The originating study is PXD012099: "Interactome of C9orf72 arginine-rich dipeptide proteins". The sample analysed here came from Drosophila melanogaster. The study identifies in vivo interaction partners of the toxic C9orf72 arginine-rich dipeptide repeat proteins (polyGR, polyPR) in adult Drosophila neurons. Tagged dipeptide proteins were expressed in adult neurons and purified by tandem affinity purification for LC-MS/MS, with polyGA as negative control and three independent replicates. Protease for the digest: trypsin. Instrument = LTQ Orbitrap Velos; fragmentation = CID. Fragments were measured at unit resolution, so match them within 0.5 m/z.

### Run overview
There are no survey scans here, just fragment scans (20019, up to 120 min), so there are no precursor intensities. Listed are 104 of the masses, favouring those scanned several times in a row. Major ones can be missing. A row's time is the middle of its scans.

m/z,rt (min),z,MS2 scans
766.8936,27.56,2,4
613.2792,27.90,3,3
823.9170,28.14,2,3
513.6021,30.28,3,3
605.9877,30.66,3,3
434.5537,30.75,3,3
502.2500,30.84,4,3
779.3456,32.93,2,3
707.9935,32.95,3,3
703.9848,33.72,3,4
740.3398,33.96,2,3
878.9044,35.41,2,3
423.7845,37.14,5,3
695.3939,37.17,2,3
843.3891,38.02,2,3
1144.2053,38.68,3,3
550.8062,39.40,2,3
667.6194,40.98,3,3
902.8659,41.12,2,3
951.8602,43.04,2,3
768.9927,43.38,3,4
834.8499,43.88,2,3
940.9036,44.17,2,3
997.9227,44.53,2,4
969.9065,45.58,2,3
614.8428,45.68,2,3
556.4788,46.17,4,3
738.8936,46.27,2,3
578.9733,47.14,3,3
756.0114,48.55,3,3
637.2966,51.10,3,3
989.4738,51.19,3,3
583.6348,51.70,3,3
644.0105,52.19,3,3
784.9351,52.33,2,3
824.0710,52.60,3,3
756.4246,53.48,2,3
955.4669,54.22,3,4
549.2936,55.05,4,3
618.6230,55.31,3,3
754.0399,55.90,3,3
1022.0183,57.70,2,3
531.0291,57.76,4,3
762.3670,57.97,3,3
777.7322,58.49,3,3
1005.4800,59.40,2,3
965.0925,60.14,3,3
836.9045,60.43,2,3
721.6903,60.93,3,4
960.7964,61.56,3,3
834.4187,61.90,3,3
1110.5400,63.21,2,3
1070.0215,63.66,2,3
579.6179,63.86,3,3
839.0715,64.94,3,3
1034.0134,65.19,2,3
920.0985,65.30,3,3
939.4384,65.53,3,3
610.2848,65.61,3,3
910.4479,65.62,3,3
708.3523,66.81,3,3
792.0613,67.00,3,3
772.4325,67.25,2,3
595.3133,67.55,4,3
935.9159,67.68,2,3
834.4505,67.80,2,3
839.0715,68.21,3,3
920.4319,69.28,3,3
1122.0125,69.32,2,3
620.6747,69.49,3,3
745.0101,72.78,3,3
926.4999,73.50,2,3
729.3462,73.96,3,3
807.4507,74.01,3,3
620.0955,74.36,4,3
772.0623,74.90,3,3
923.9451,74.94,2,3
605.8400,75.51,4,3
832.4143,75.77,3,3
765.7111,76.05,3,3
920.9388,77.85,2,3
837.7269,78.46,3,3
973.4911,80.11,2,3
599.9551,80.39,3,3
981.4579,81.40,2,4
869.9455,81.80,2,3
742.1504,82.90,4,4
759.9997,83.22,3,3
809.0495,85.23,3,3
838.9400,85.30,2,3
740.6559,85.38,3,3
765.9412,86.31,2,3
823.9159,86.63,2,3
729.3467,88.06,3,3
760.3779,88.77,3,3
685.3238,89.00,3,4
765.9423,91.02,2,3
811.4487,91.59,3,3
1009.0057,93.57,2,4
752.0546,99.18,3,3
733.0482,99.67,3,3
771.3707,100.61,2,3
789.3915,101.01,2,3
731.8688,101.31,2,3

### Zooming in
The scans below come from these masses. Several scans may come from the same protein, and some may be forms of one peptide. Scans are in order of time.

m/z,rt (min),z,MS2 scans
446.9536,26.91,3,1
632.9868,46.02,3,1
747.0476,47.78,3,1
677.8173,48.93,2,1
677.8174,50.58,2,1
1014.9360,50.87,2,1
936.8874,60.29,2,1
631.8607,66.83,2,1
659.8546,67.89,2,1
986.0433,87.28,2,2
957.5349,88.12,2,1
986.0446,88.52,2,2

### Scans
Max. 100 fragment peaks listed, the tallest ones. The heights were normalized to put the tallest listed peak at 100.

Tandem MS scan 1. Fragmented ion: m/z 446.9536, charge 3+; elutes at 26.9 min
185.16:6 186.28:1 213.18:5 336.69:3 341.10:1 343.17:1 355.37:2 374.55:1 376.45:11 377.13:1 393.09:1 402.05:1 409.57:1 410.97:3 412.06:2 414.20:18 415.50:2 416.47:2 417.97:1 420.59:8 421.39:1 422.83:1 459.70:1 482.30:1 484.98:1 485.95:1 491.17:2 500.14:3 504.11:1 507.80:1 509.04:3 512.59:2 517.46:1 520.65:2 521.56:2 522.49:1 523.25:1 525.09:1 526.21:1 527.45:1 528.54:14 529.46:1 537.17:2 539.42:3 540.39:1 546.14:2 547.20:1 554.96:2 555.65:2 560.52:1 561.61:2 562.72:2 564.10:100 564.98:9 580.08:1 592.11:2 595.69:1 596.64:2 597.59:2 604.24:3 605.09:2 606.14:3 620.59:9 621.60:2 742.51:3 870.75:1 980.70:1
Fragment assignments:
y11^2+	564.10
y12^3+	414.20
y10^2+	528.54
y11^3+	376.45
y12^2+	620.59
a2	185.16
b2	213.18
y7	742.51
y9^2+	500.14
b6	597.59
b11^2+	561.61
y11-18^2+	554.96
Likeliest peptide: VLAGKKPQSVLAK
ID confidence: 99%
Close rivals: none in contention
Protein: IP17216p (RpL23a, A1A6X4)

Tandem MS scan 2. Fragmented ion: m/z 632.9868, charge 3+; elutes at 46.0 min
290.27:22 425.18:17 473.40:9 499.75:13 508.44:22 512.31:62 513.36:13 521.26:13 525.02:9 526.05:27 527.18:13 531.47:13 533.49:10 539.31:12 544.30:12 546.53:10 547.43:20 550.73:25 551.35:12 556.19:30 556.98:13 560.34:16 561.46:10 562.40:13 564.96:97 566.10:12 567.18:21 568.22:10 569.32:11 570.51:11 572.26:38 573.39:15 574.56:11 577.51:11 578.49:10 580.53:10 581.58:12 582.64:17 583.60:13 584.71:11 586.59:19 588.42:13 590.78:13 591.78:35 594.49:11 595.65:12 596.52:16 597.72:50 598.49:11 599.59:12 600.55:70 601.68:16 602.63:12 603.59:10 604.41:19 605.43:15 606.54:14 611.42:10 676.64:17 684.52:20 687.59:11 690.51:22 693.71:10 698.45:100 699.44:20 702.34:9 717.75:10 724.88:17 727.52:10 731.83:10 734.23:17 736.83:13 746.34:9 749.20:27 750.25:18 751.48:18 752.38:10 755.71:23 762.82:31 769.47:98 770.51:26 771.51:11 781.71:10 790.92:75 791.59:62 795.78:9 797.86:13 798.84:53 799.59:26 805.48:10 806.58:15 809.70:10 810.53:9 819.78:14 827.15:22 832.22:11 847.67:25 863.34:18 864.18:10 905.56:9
Fragment assignments:
y6	698.45
y7	769.47
b10^2+	564.96
b11^2+	600.55
y4	512.31
y14^2+	762.82
y7 M+1	770.51
b6	690.51
b9^2+	508.44
y6 M+1	699.44
y11^2+	604.41
y3	425.18
y4 M+1	513.36
y5	611.42
b13^2+	693.71
Likeliest peptide: KPFSTEPNNLASVSSYR
ID confidence: 99%
Close rivals: none in contention
Protein: Large ribosomal subunit protein eL28 (RpL28, Q9VZS5)

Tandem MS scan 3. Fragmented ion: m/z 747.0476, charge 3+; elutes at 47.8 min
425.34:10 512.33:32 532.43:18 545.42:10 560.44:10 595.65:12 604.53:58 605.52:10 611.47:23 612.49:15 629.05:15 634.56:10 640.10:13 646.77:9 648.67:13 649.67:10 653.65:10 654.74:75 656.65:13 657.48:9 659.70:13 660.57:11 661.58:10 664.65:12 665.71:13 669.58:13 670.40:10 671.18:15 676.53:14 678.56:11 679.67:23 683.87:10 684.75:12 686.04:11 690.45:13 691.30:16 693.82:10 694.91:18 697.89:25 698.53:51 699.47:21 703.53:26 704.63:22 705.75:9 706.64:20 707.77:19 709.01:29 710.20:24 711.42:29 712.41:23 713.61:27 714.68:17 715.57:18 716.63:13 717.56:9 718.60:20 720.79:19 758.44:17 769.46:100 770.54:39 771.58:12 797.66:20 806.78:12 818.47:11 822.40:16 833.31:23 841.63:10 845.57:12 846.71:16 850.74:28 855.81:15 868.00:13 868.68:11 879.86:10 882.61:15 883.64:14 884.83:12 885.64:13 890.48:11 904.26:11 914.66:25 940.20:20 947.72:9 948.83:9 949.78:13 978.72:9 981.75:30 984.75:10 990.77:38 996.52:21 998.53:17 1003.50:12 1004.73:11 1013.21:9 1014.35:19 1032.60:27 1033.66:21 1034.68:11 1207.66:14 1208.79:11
Relative to scan 2, the neutral mass is about 342.18 Da heavier. The peaks in common include that scan's y3, y4, y5, y6, y7 and y11^2+. Shifted by that mass: scan 2's b6 to 1032.60 (b9 here).
Fragment assignments:
y7	769.46
y11^2+	604.53
y6	698.53
y7 M+1	770.54
y4	512.33
b9	1032.60
y5	611.47
y9	996.52
y6 M+1	699.47
b9 M+1	1033.66
b6	715.57
y8	882.61
y11	1207.66
y11 M+1	1208.79
y3	425.34
y18^2+	1013.21
Likeliest peptide: DVKKPFSTEPNNLASVSSYR
ID confidence: 95%
Close rivals: none in contention
Protein: Large ribosomal subunit protein eL28 (RpL28, Q9VZS5)

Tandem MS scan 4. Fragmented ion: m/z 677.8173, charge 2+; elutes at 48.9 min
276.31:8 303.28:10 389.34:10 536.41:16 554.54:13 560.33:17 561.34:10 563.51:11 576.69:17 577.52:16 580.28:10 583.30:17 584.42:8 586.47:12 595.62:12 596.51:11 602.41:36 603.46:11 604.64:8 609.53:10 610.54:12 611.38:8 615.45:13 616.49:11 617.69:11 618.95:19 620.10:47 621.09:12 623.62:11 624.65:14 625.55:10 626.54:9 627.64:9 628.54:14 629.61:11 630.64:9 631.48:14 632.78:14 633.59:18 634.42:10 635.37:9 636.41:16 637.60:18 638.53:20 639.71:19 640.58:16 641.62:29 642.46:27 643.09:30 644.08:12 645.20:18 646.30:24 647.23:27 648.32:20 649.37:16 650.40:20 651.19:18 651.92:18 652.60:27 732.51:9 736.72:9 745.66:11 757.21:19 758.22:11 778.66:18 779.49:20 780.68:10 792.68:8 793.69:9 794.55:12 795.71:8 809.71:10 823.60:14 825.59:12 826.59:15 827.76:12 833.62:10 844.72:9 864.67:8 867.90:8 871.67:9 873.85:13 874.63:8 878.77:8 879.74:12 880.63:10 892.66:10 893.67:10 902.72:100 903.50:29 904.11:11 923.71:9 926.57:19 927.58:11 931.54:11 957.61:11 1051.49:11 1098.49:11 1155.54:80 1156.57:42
Fragment assignments:
y9	1155.54
y9 M+1	1156.57
y6	779.49
y7	926.57
y4	536.41
y8	1098.49
y7 M+1	927.58
y6 M+1	780.68
y3	389.34
y2	276.31
Likeliest peptide: AQGD(+57.02)FNEFIEK
ID confidence: 40%
Close rivals: none of these [60%]
Protein: Neuropeptide-like 2 (Nplp2, Q9VU58), if the peptide is right

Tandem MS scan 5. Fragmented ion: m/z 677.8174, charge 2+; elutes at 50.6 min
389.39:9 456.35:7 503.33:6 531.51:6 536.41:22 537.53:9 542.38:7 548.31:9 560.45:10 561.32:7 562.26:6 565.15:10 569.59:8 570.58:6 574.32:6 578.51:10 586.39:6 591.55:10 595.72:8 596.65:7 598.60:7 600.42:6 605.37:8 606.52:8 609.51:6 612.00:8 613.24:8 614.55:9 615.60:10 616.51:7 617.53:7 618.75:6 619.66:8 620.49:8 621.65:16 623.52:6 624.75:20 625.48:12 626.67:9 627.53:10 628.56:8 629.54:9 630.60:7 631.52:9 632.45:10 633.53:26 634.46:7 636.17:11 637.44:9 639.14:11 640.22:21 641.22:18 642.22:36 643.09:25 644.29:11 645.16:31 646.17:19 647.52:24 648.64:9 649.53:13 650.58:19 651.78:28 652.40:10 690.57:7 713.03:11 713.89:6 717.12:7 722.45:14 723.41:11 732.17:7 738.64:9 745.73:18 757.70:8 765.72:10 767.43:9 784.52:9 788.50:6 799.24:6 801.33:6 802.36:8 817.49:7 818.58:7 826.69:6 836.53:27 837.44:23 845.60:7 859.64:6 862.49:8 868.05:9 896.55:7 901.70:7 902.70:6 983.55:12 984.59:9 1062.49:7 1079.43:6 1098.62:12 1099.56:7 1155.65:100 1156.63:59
Fragment assignments:
y9	1155.65
y9 M+1	1156.63
y10^2+	642.22
y6	836.53
y4	536.41
y5	722.45
y7	983.55
y8	1098.62
y9^2+	578.51
y3	389.39
y7 M+1	984.59
y4 M+1	537.53
b7-17	802.36
a6	605.37
b9-17	1062.49
y6-18	818.58
y8 M+1	1099.56
b7-18	801.33
Likeliest peptide: AQGDFNE(+57.02)FIEK
ID confidence: 75%
Close rivals: none of these [25%]
Protein: Neuropeptide-like 2 (Nplp2, Q9VU58), if the peptide is right

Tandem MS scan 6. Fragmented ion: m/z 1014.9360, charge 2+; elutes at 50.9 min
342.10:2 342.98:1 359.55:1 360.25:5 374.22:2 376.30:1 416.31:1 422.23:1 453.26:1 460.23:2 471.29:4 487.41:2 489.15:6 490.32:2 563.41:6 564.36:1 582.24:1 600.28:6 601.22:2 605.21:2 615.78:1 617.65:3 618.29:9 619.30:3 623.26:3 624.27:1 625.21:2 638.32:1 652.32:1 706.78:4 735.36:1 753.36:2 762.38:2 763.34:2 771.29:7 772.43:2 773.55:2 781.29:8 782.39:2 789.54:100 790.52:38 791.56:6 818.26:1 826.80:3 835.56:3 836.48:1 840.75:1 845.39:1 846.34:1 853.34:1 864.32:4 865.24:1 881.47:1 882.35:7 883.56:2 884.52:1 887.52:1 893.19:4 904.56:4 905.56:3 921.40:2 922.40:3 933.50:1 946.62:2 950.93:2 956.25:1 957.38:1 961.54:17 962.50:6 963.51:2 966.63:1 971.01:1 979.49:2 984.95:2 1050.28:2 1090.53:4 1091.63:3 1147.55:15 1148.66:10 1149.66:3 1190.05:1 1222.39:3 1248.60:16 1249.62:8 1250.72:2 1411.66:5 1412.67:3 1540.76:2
Fragment assignments:
y6	789.54
y6 M+1	790.52
y8	961.54
y11	1248.60
y10	1147.55
y10 M+1	1148.66
b5	618.29
y11 M+1	1249.62
b6	781.29
b7	882.35
b4	489.15
y8 M+1	962.50
b5-18	600.28
y4	563.41
b3	360.25
y12	1411.66
b4-18	471.29
b7-18	864.32
y9	1090.53
y15^2+	893.19
y7	904.56
y12 M+1	1412.67
y14^2+	835.56
b5 M+1	619.30
b11-18	1222.39
y9 M+1	1091.63
b8-18	921.40
b4 M+1	490.32
b6 M+1	782.39
b7-18 M+1	865.24
y4 M+1	564.36
Likeliest peptide: (+42.01)-SDDEEYTGEGDPEFIKR
ID confidence: 99%
Close rivals: none in contention
Protein: Isoform 6 of Troponin T, skeletal muscle (up, P19351-6) (or a close relative)

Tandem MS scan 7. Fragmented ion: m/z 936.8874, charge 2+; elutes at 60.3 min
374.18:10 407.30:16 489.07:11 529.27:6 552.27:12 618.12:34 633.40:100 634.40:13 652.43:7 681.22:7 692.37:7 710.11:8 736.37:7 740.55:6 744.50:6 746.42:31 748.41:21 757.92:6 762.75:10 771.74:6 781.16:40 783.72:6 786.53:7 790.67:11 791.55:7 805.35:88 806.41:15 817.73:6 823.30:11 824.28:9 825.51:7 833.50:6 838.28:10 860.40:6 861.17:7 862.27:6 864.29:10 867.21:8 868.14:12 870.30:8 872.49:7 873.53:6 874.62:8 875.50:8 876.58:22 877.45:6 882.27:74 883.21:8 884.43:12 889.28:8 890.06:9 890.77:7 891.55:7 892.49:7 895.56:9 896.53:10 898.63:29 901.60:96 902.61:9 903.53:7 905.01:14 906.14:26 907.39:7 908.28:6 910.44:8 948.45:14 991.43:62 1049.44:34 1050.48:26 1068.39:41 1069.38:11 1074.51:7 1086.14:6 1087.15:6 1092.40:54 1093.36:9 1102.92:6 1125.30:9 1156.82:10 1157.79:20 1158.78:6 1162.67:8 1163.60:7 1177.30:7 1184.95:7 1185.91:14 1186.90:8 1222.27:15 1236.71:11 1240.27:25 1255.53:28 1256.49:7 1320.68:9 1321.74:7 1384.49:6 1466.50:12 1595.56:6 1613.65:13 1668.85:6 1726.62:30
Compared with scan 6, this peptide measures about 156.10 Da lighter. The peaks in common include scan 6's b4, b5, b6 and b7. Moved by the same mass: scan 6's y4 to 407.30 (y3 here), y6 to 633.40 (y5 here), y7 to 748.41 (y6 here), y8 to 805.35 (y7 here), y10 to 991.43 (y9 here).
Fragment assignments:
y5	633.40
y7	805.35
b7	882.27
y9	991.43
y10	1092.40
b9	1068.39
b6	781.16
b5	618.12
b15	1726.62
y11	1255.53
b11	1240.27
y6	748.41
y3	407.30
y7 M+1	806.41
b11-18	1222.27
b14	1613.65
y5 M+1	634.40
b13	1466.50
b9 M+1	1069.38
b4	489.07
b7-18	864.29
b10	1125.30
y10 M+1	1093.36
b7 M+1	883.21
y15^2+	872.49
y10-18	1074.51
y11 M+1	1256.49
y12	1384.49
b14-18	1595.56
Likeliest peptide: (+42.01)-SDDEEYTGEGDPEFIK
ID confidence: 99%
Close rivals: none in contention
Protein: Isoform 6 of Troponin T, skeletal muscle (up, P19351-6) (or a close relative)

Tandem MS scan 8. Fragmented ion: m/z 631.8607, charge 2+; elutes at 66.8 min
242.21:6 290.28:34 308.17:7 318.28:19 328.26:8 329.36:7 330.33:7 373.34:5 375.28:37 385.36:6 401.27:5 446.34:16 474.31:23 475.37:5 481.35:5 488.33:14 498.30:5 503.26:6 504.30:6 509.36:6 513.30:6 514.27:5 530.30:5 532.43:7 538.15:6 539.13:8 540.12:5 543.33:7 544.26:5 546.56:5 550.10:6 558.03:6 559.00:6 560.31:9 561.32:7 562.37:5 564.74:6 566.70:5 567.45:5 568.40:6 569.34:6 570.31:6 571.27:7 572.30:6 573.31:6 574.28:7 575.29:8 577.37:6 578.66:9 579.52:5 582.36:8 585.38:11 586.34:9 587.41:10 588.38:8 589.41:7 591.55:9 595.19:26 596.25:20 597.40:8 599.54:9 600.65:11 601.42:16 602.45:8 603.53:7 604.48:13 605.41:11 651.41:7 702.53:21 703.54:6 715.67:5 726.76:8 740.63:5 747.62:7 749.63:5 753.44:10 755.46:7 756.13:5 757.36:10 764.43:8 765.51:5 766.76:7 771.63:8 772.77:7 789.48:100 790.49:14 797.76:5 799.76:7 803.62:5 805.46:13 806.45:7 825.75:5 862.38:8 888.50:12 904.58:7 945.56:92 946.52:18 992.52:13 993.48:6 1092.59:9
Fragment assignments:
y7	789.48
y9	945.56
b3	375.28
a2	290.28
b4	474.31
y6	702.53
b2	318.28
y9 M+1	946.52
a4	446.34
y5	601.42
y7 M+1	790.49
y4	488.33
y8	888.50
y10	1092.59
y5 M+1	602.45
b5-18	543.33
y6 M+1	703.54
y3	373.34
b4 M+1	475.37
Likeliest peptide: (+57.02)-LFGVSTLDVVR
ID confidence: 85%
Close rivals: none of these [15%]
Protein: Malate dehydrogenase, mitochondrial (Mdh2, Q9VEB1)

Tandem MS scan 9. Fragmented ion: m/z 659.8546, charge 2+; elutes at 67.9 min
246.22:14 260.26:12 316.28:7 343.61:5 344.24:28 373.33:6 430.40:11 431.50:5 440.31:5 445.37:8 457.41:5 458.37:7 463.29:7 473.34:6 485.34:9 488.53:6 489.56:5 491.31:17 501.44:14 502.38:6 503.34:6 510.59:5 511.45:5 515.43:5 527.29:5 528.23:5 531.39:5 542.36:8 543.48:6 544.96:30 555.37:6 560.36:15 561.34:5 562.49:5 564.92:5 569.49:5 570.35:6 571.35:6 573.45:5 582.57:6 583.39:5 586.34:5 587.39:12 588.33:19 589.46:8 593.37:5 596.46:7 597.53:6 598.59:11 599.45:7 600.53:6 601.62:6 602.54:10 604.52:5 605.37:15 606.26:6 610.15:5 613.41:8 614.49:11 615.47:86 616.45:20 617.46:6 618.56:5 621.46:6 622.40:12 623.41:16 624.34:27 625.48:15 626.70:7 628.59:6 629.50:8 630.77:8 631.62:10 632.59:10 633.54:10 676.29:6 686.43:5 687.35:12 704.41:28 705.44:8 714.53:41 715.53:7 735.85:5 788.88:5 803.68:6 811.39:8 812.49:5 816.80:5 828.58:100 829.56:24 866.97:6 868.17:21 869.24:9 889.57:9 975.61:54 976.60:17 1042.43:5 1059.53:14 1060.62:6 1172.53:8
Fragment assignments:
y8	828.58
y6	615.47
y9	975.61
y7	714.53
y10^2+	544.96
b6	704.41
b3	344.24
y8 M+1	829.56
y6 M+1	616.45
b5-17	588.33
b4	491.31
y9 M+1	976.60
b5	605.37
y5	501.44
b10	1059.53
b6-17	687.35
b5-18	587.39
y2	260.26
y4	430.40
y11^2+	602.54
b8	889.57
b6 M+1	705.44
b5-17 M+1	589.46
y7 M+1	715.53
a3	316.28
a4	463.29
b10 M+1	1060.62
b4-18	473.34
y5 M+1	502.38
b5 M+1	606.26
y3	373.33
b6-18	686.43
Likeliest peptide: DDLFNVNAGIIK
ID confidence: 99%
Close rivals: none in contention
Protein: Malate dehydrogenase, mitochondrial (Mdh2, Q9VEB1)

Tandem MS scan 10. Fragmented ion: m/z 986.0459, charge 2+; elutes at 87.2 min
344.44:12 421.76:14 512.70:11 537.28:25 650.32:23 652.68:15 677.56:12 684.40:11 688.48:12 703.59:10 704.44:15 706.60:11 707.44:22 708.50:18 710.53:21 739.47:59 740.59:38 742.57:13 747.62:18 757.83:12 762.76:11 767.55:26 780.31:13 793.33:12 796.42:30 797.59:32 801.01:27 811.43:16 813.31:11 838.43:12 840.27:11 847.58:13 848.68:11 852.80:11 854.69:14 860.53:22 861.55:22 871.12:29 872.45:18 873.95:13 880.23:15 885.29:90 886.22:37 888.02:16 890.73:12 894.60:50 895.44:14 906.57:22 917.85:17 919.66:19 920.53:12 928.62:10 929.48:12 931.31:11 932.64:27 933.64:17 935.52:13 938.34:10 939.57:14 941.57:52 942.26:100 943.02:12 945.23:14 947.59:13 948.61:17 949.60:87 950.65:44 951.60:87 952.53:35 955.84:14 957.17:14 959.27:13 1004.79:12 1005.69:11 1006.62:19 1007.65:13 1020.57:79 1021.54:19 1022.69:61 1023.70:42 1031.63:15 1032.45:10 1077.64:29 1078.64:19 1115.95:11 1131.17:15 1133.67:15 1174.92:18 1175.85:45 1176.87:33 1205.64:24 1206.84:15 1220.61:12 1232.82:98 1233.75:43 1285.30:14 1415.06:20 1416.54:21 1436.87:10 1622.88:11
Fragment assignments:
b11	1232.82
b15^2+	885.29
y8	949.60
b8	951.60
y9	1020.57
b9	1022.69
y6	739.47
b16^2+	941.57
y8 M+1	950.65
b11 M+1	1233.75
b9 M+1	1023.70
b8 M+1	952.53
b6	767.55
y9 M+1	1021.54
y10	1133.67
b7	838.43
Likeliest peptide: (+57.02)-KLEEPIALAPIPYEFIA
ID confidence: 30%
Close rivals: KLEE(+57.02)PIALAPIPYEFIA [25%]; KLE(+57.02)EPIALAPIPYEFIA [15%]; none of these [30%]
Protein: Large ribosomal subunit protein eL21 (RpL21, Q9V9M7), if the peptide is right

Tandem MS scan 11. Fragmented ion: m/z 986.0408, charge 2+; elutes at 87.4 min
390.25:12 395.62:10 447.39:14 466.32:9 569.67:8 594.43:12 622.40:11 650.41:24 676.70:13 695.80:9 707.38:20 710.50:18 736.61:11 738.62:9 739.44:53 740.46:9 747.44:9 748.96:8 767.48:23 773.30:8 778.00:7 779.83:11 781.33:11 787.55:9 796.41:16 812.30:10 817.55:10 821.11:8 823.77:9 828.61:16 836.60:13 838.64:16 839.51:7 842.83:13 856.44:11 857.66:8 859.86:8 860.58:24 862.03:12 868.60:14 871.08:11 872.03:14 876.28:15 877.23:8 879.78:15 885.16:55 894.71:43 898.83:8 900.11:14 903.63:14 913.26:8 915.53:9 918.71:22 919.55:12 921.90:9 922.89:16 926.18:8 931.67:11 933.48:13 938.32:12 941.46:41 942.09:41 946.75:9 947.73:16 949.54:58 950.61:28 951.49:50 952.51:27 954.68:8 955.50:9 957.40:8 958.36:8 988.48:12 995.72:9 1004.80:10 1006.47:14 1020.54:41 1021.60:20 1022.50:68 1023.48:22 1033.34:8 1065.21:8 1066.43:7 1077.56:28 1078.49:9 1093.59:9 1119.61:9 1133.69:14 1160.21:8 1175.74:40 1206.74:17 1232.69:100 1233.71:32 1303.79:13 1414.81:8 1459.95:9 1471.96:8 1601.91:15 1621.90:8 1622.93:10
Fragment assignments:
b11	1232.69
b9	1022.50
y8	949.54
b15^2+	885.16
y6	739.44
b8	951.49
b16^2+	941.46
y9	1020.54
b11 M+1	1233.71
y8 M+1	950.61
b8 M+1	952.51
b6	767.48
b9 M+1	1023.48
y9 M+1	1021.60
y10	1133.69
b14 M+1	1622.93
b10	1119.61
y6 M+1	740.46
b14	1621.90
y13	1414.81
Likeliest peptide: (+57.02)-KLEEPIALAPIPYEFIA
ID confidence: 30%
Close rivals: KLE(+57.02)EPIALAPIPYEFIA [20%]; KLEE(+57.02)PIALAPIPYEFIA [20%]; none of these [30%]
Protein: Large ribosomal subunit protein eL21 (RpL21, Q9V9M7), if the peptide is right

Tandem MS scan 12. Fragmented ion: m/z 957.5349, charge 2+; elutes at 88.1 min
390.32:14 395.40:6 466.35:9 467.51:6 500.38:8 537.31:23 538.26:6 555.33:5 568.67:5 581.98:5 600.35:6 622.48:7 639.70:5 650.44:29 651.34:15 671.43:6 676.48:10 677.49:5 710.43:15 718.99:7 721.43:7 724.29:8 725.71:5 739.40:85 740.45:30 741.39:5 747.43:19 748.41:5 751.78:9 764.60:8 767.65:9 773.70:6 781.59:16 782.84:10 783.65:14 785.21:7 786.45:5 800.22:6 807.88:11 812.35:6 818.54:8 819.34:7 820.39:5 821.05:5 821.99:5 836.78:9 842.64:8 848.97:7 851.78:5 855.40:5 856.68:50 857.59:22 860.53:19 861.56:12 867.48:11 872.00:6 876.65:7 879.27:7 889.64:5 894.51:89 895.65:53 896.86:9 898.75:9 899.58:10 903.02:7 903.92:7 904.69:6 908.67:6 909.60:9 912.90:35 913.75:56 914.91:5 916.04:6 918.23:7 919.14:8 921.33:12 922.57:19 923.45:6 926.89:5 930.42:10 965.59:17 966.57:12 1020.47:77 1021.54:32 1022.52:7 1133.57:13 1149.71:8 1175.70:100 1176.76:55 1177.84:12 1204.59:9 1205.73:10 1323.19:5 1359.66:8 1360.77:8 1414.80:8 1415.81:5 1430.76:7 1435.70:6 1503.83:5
Fragment assignments:
b11	1175.70
b8	894.51
y6	739.40
y9	1020.47
b11 M+1	1176.76
b8 M+1	895.65
b15^2+	856.68
y9 M+1	1021.54
y6 M+1	740.45
b9	965.59
b7	781.59
b6	710.43
y10	1133.57
b9 M+1	966.57
y11	1204.59
b4	500.38
y13	1414.80
y6-18	721.43
b13	1435.70
y13 M+1	1415.81
Likeliest peptide: KLEEPIALAPIPYEFIA
ID confidence: 99%
Close rivals: none in contention
Protein: Large ribosomal subunit protein eL21 (RpL21, Q9V9M7)

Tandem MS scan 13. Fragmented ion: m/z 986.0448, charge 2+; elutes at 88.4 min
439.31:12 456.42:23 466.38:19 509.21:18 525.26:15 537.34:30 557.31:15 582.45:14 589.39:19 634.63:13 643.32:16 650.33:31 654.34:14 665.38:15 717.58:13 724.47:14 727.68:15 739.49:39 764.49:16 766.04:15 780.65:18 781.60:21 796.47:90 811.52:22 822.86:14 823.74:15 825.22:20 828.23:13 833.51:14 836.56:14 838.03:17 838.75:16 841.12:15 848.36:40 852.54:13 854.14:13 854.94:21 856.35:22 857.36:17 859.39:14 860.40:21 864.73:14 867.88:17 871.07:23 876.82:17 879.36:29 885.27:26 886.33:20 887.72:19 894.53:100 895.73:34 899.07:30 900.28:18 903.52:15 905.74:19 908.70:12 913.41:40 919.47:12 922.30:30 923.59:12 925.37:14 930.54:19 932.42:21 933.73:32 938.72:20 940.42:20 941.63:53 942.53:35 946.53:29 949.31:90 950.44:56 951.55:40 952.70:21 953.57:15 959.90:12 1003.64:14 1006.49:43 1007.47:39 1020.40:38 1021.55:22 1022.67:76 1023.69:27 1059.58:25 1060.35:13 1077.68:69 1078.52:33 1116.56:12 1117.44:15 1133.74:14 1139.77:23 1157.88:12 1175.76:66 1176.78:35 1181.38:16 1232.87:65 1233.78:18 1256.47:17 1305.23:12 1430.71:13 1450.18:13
Fragment assignments:
y8	949.31
b9	1022.67
b11	1232.87
y8 M+1	950.44
b16^2+	941.63
y6	739.49
y9	1020.40
b9 M+1	1023.69
y9 M+1	1021.55
b11 M+1	1233.78
b4	557.31
b5	654.34
y10	1133.74
y7	852.54
Likeliest peptide: (+57.02)-KLEEPIALAPIPYEFIA
ID confidence: 35%
Close rivals: KLE(+57.02)EPIALAPIPYEFIA [15%]; KLEE(+57.02)PIALAPIPYEFIA [15%]; none of these [35%]
Protein: Large ribosomal subunit protein eL21 (RpL21, Q9V9M7), if the peptide is right

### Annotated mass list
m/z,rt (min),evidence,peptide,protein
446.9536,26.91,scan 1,VLAGKKPQSVLAK,RpL23a
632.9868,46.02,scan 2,KPFSTEPNNLASVSSYR,RpL28
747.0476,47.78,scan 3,DVKKPFSTEPNNLASVSSYR,RpL28
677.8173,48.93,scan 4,AQGD(+57.02)FNEFIEK (only a guess),"Nplp2, if the peptide is right"
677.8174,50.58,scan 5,AQGDFNE(+57.02)FIEK (uncertain),"Nplp2, if the peptide is right"
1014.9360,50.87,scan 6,(+42.01)-SDDEEYTGEGDPEFIKR,"Isoform 6 of Troponin T, skeletal muscle (P19351-6) (or a close relative)"
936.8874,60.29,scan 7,(+42.01)-SDDEEYTGEGDPEFIK,"Isoform 6 of Troponin T, skeletal muscle (P19351-6) (or a close relative)"
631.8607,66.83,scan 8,(+57.02)-LFGVSTLDVVR,Mdh2
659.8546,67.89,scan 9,DDLFNVNAGIIK,Mdh2
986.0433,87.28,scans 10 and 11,(+57.02)-KLEEPIALAPIPYEFIA (only a guess),"RpL21, if the peptide is right"
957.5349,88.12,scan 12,KLEEPIALAPIPYEFIA,RpL21
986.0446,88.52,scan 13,(+57.02)-KLEEPIALAPIPYEFIA (only a guess),"RpL21, if the peptide is right"

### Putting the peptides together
- Scans 2 and 3: 2 peptides of Large ribosomal subunit protein eL28 (RpL28, Q9VZS5). These scans cover residues 24-43 of its 144 residues.
- Scans 6 and 7: 2 peptides of Isoform 6 of Troponin T, skeletal muscle (up, P19351-6). These scans cover residues 2-18 of its 374 residues. Each could also come from a close relative.
- Scans 8 and 9: 2 peptides of Malate dehydrogenase, mitochondrial (Mdh2, Q9VEB1). These scans cover residues 111-122 and 166-176 of its 336 residues.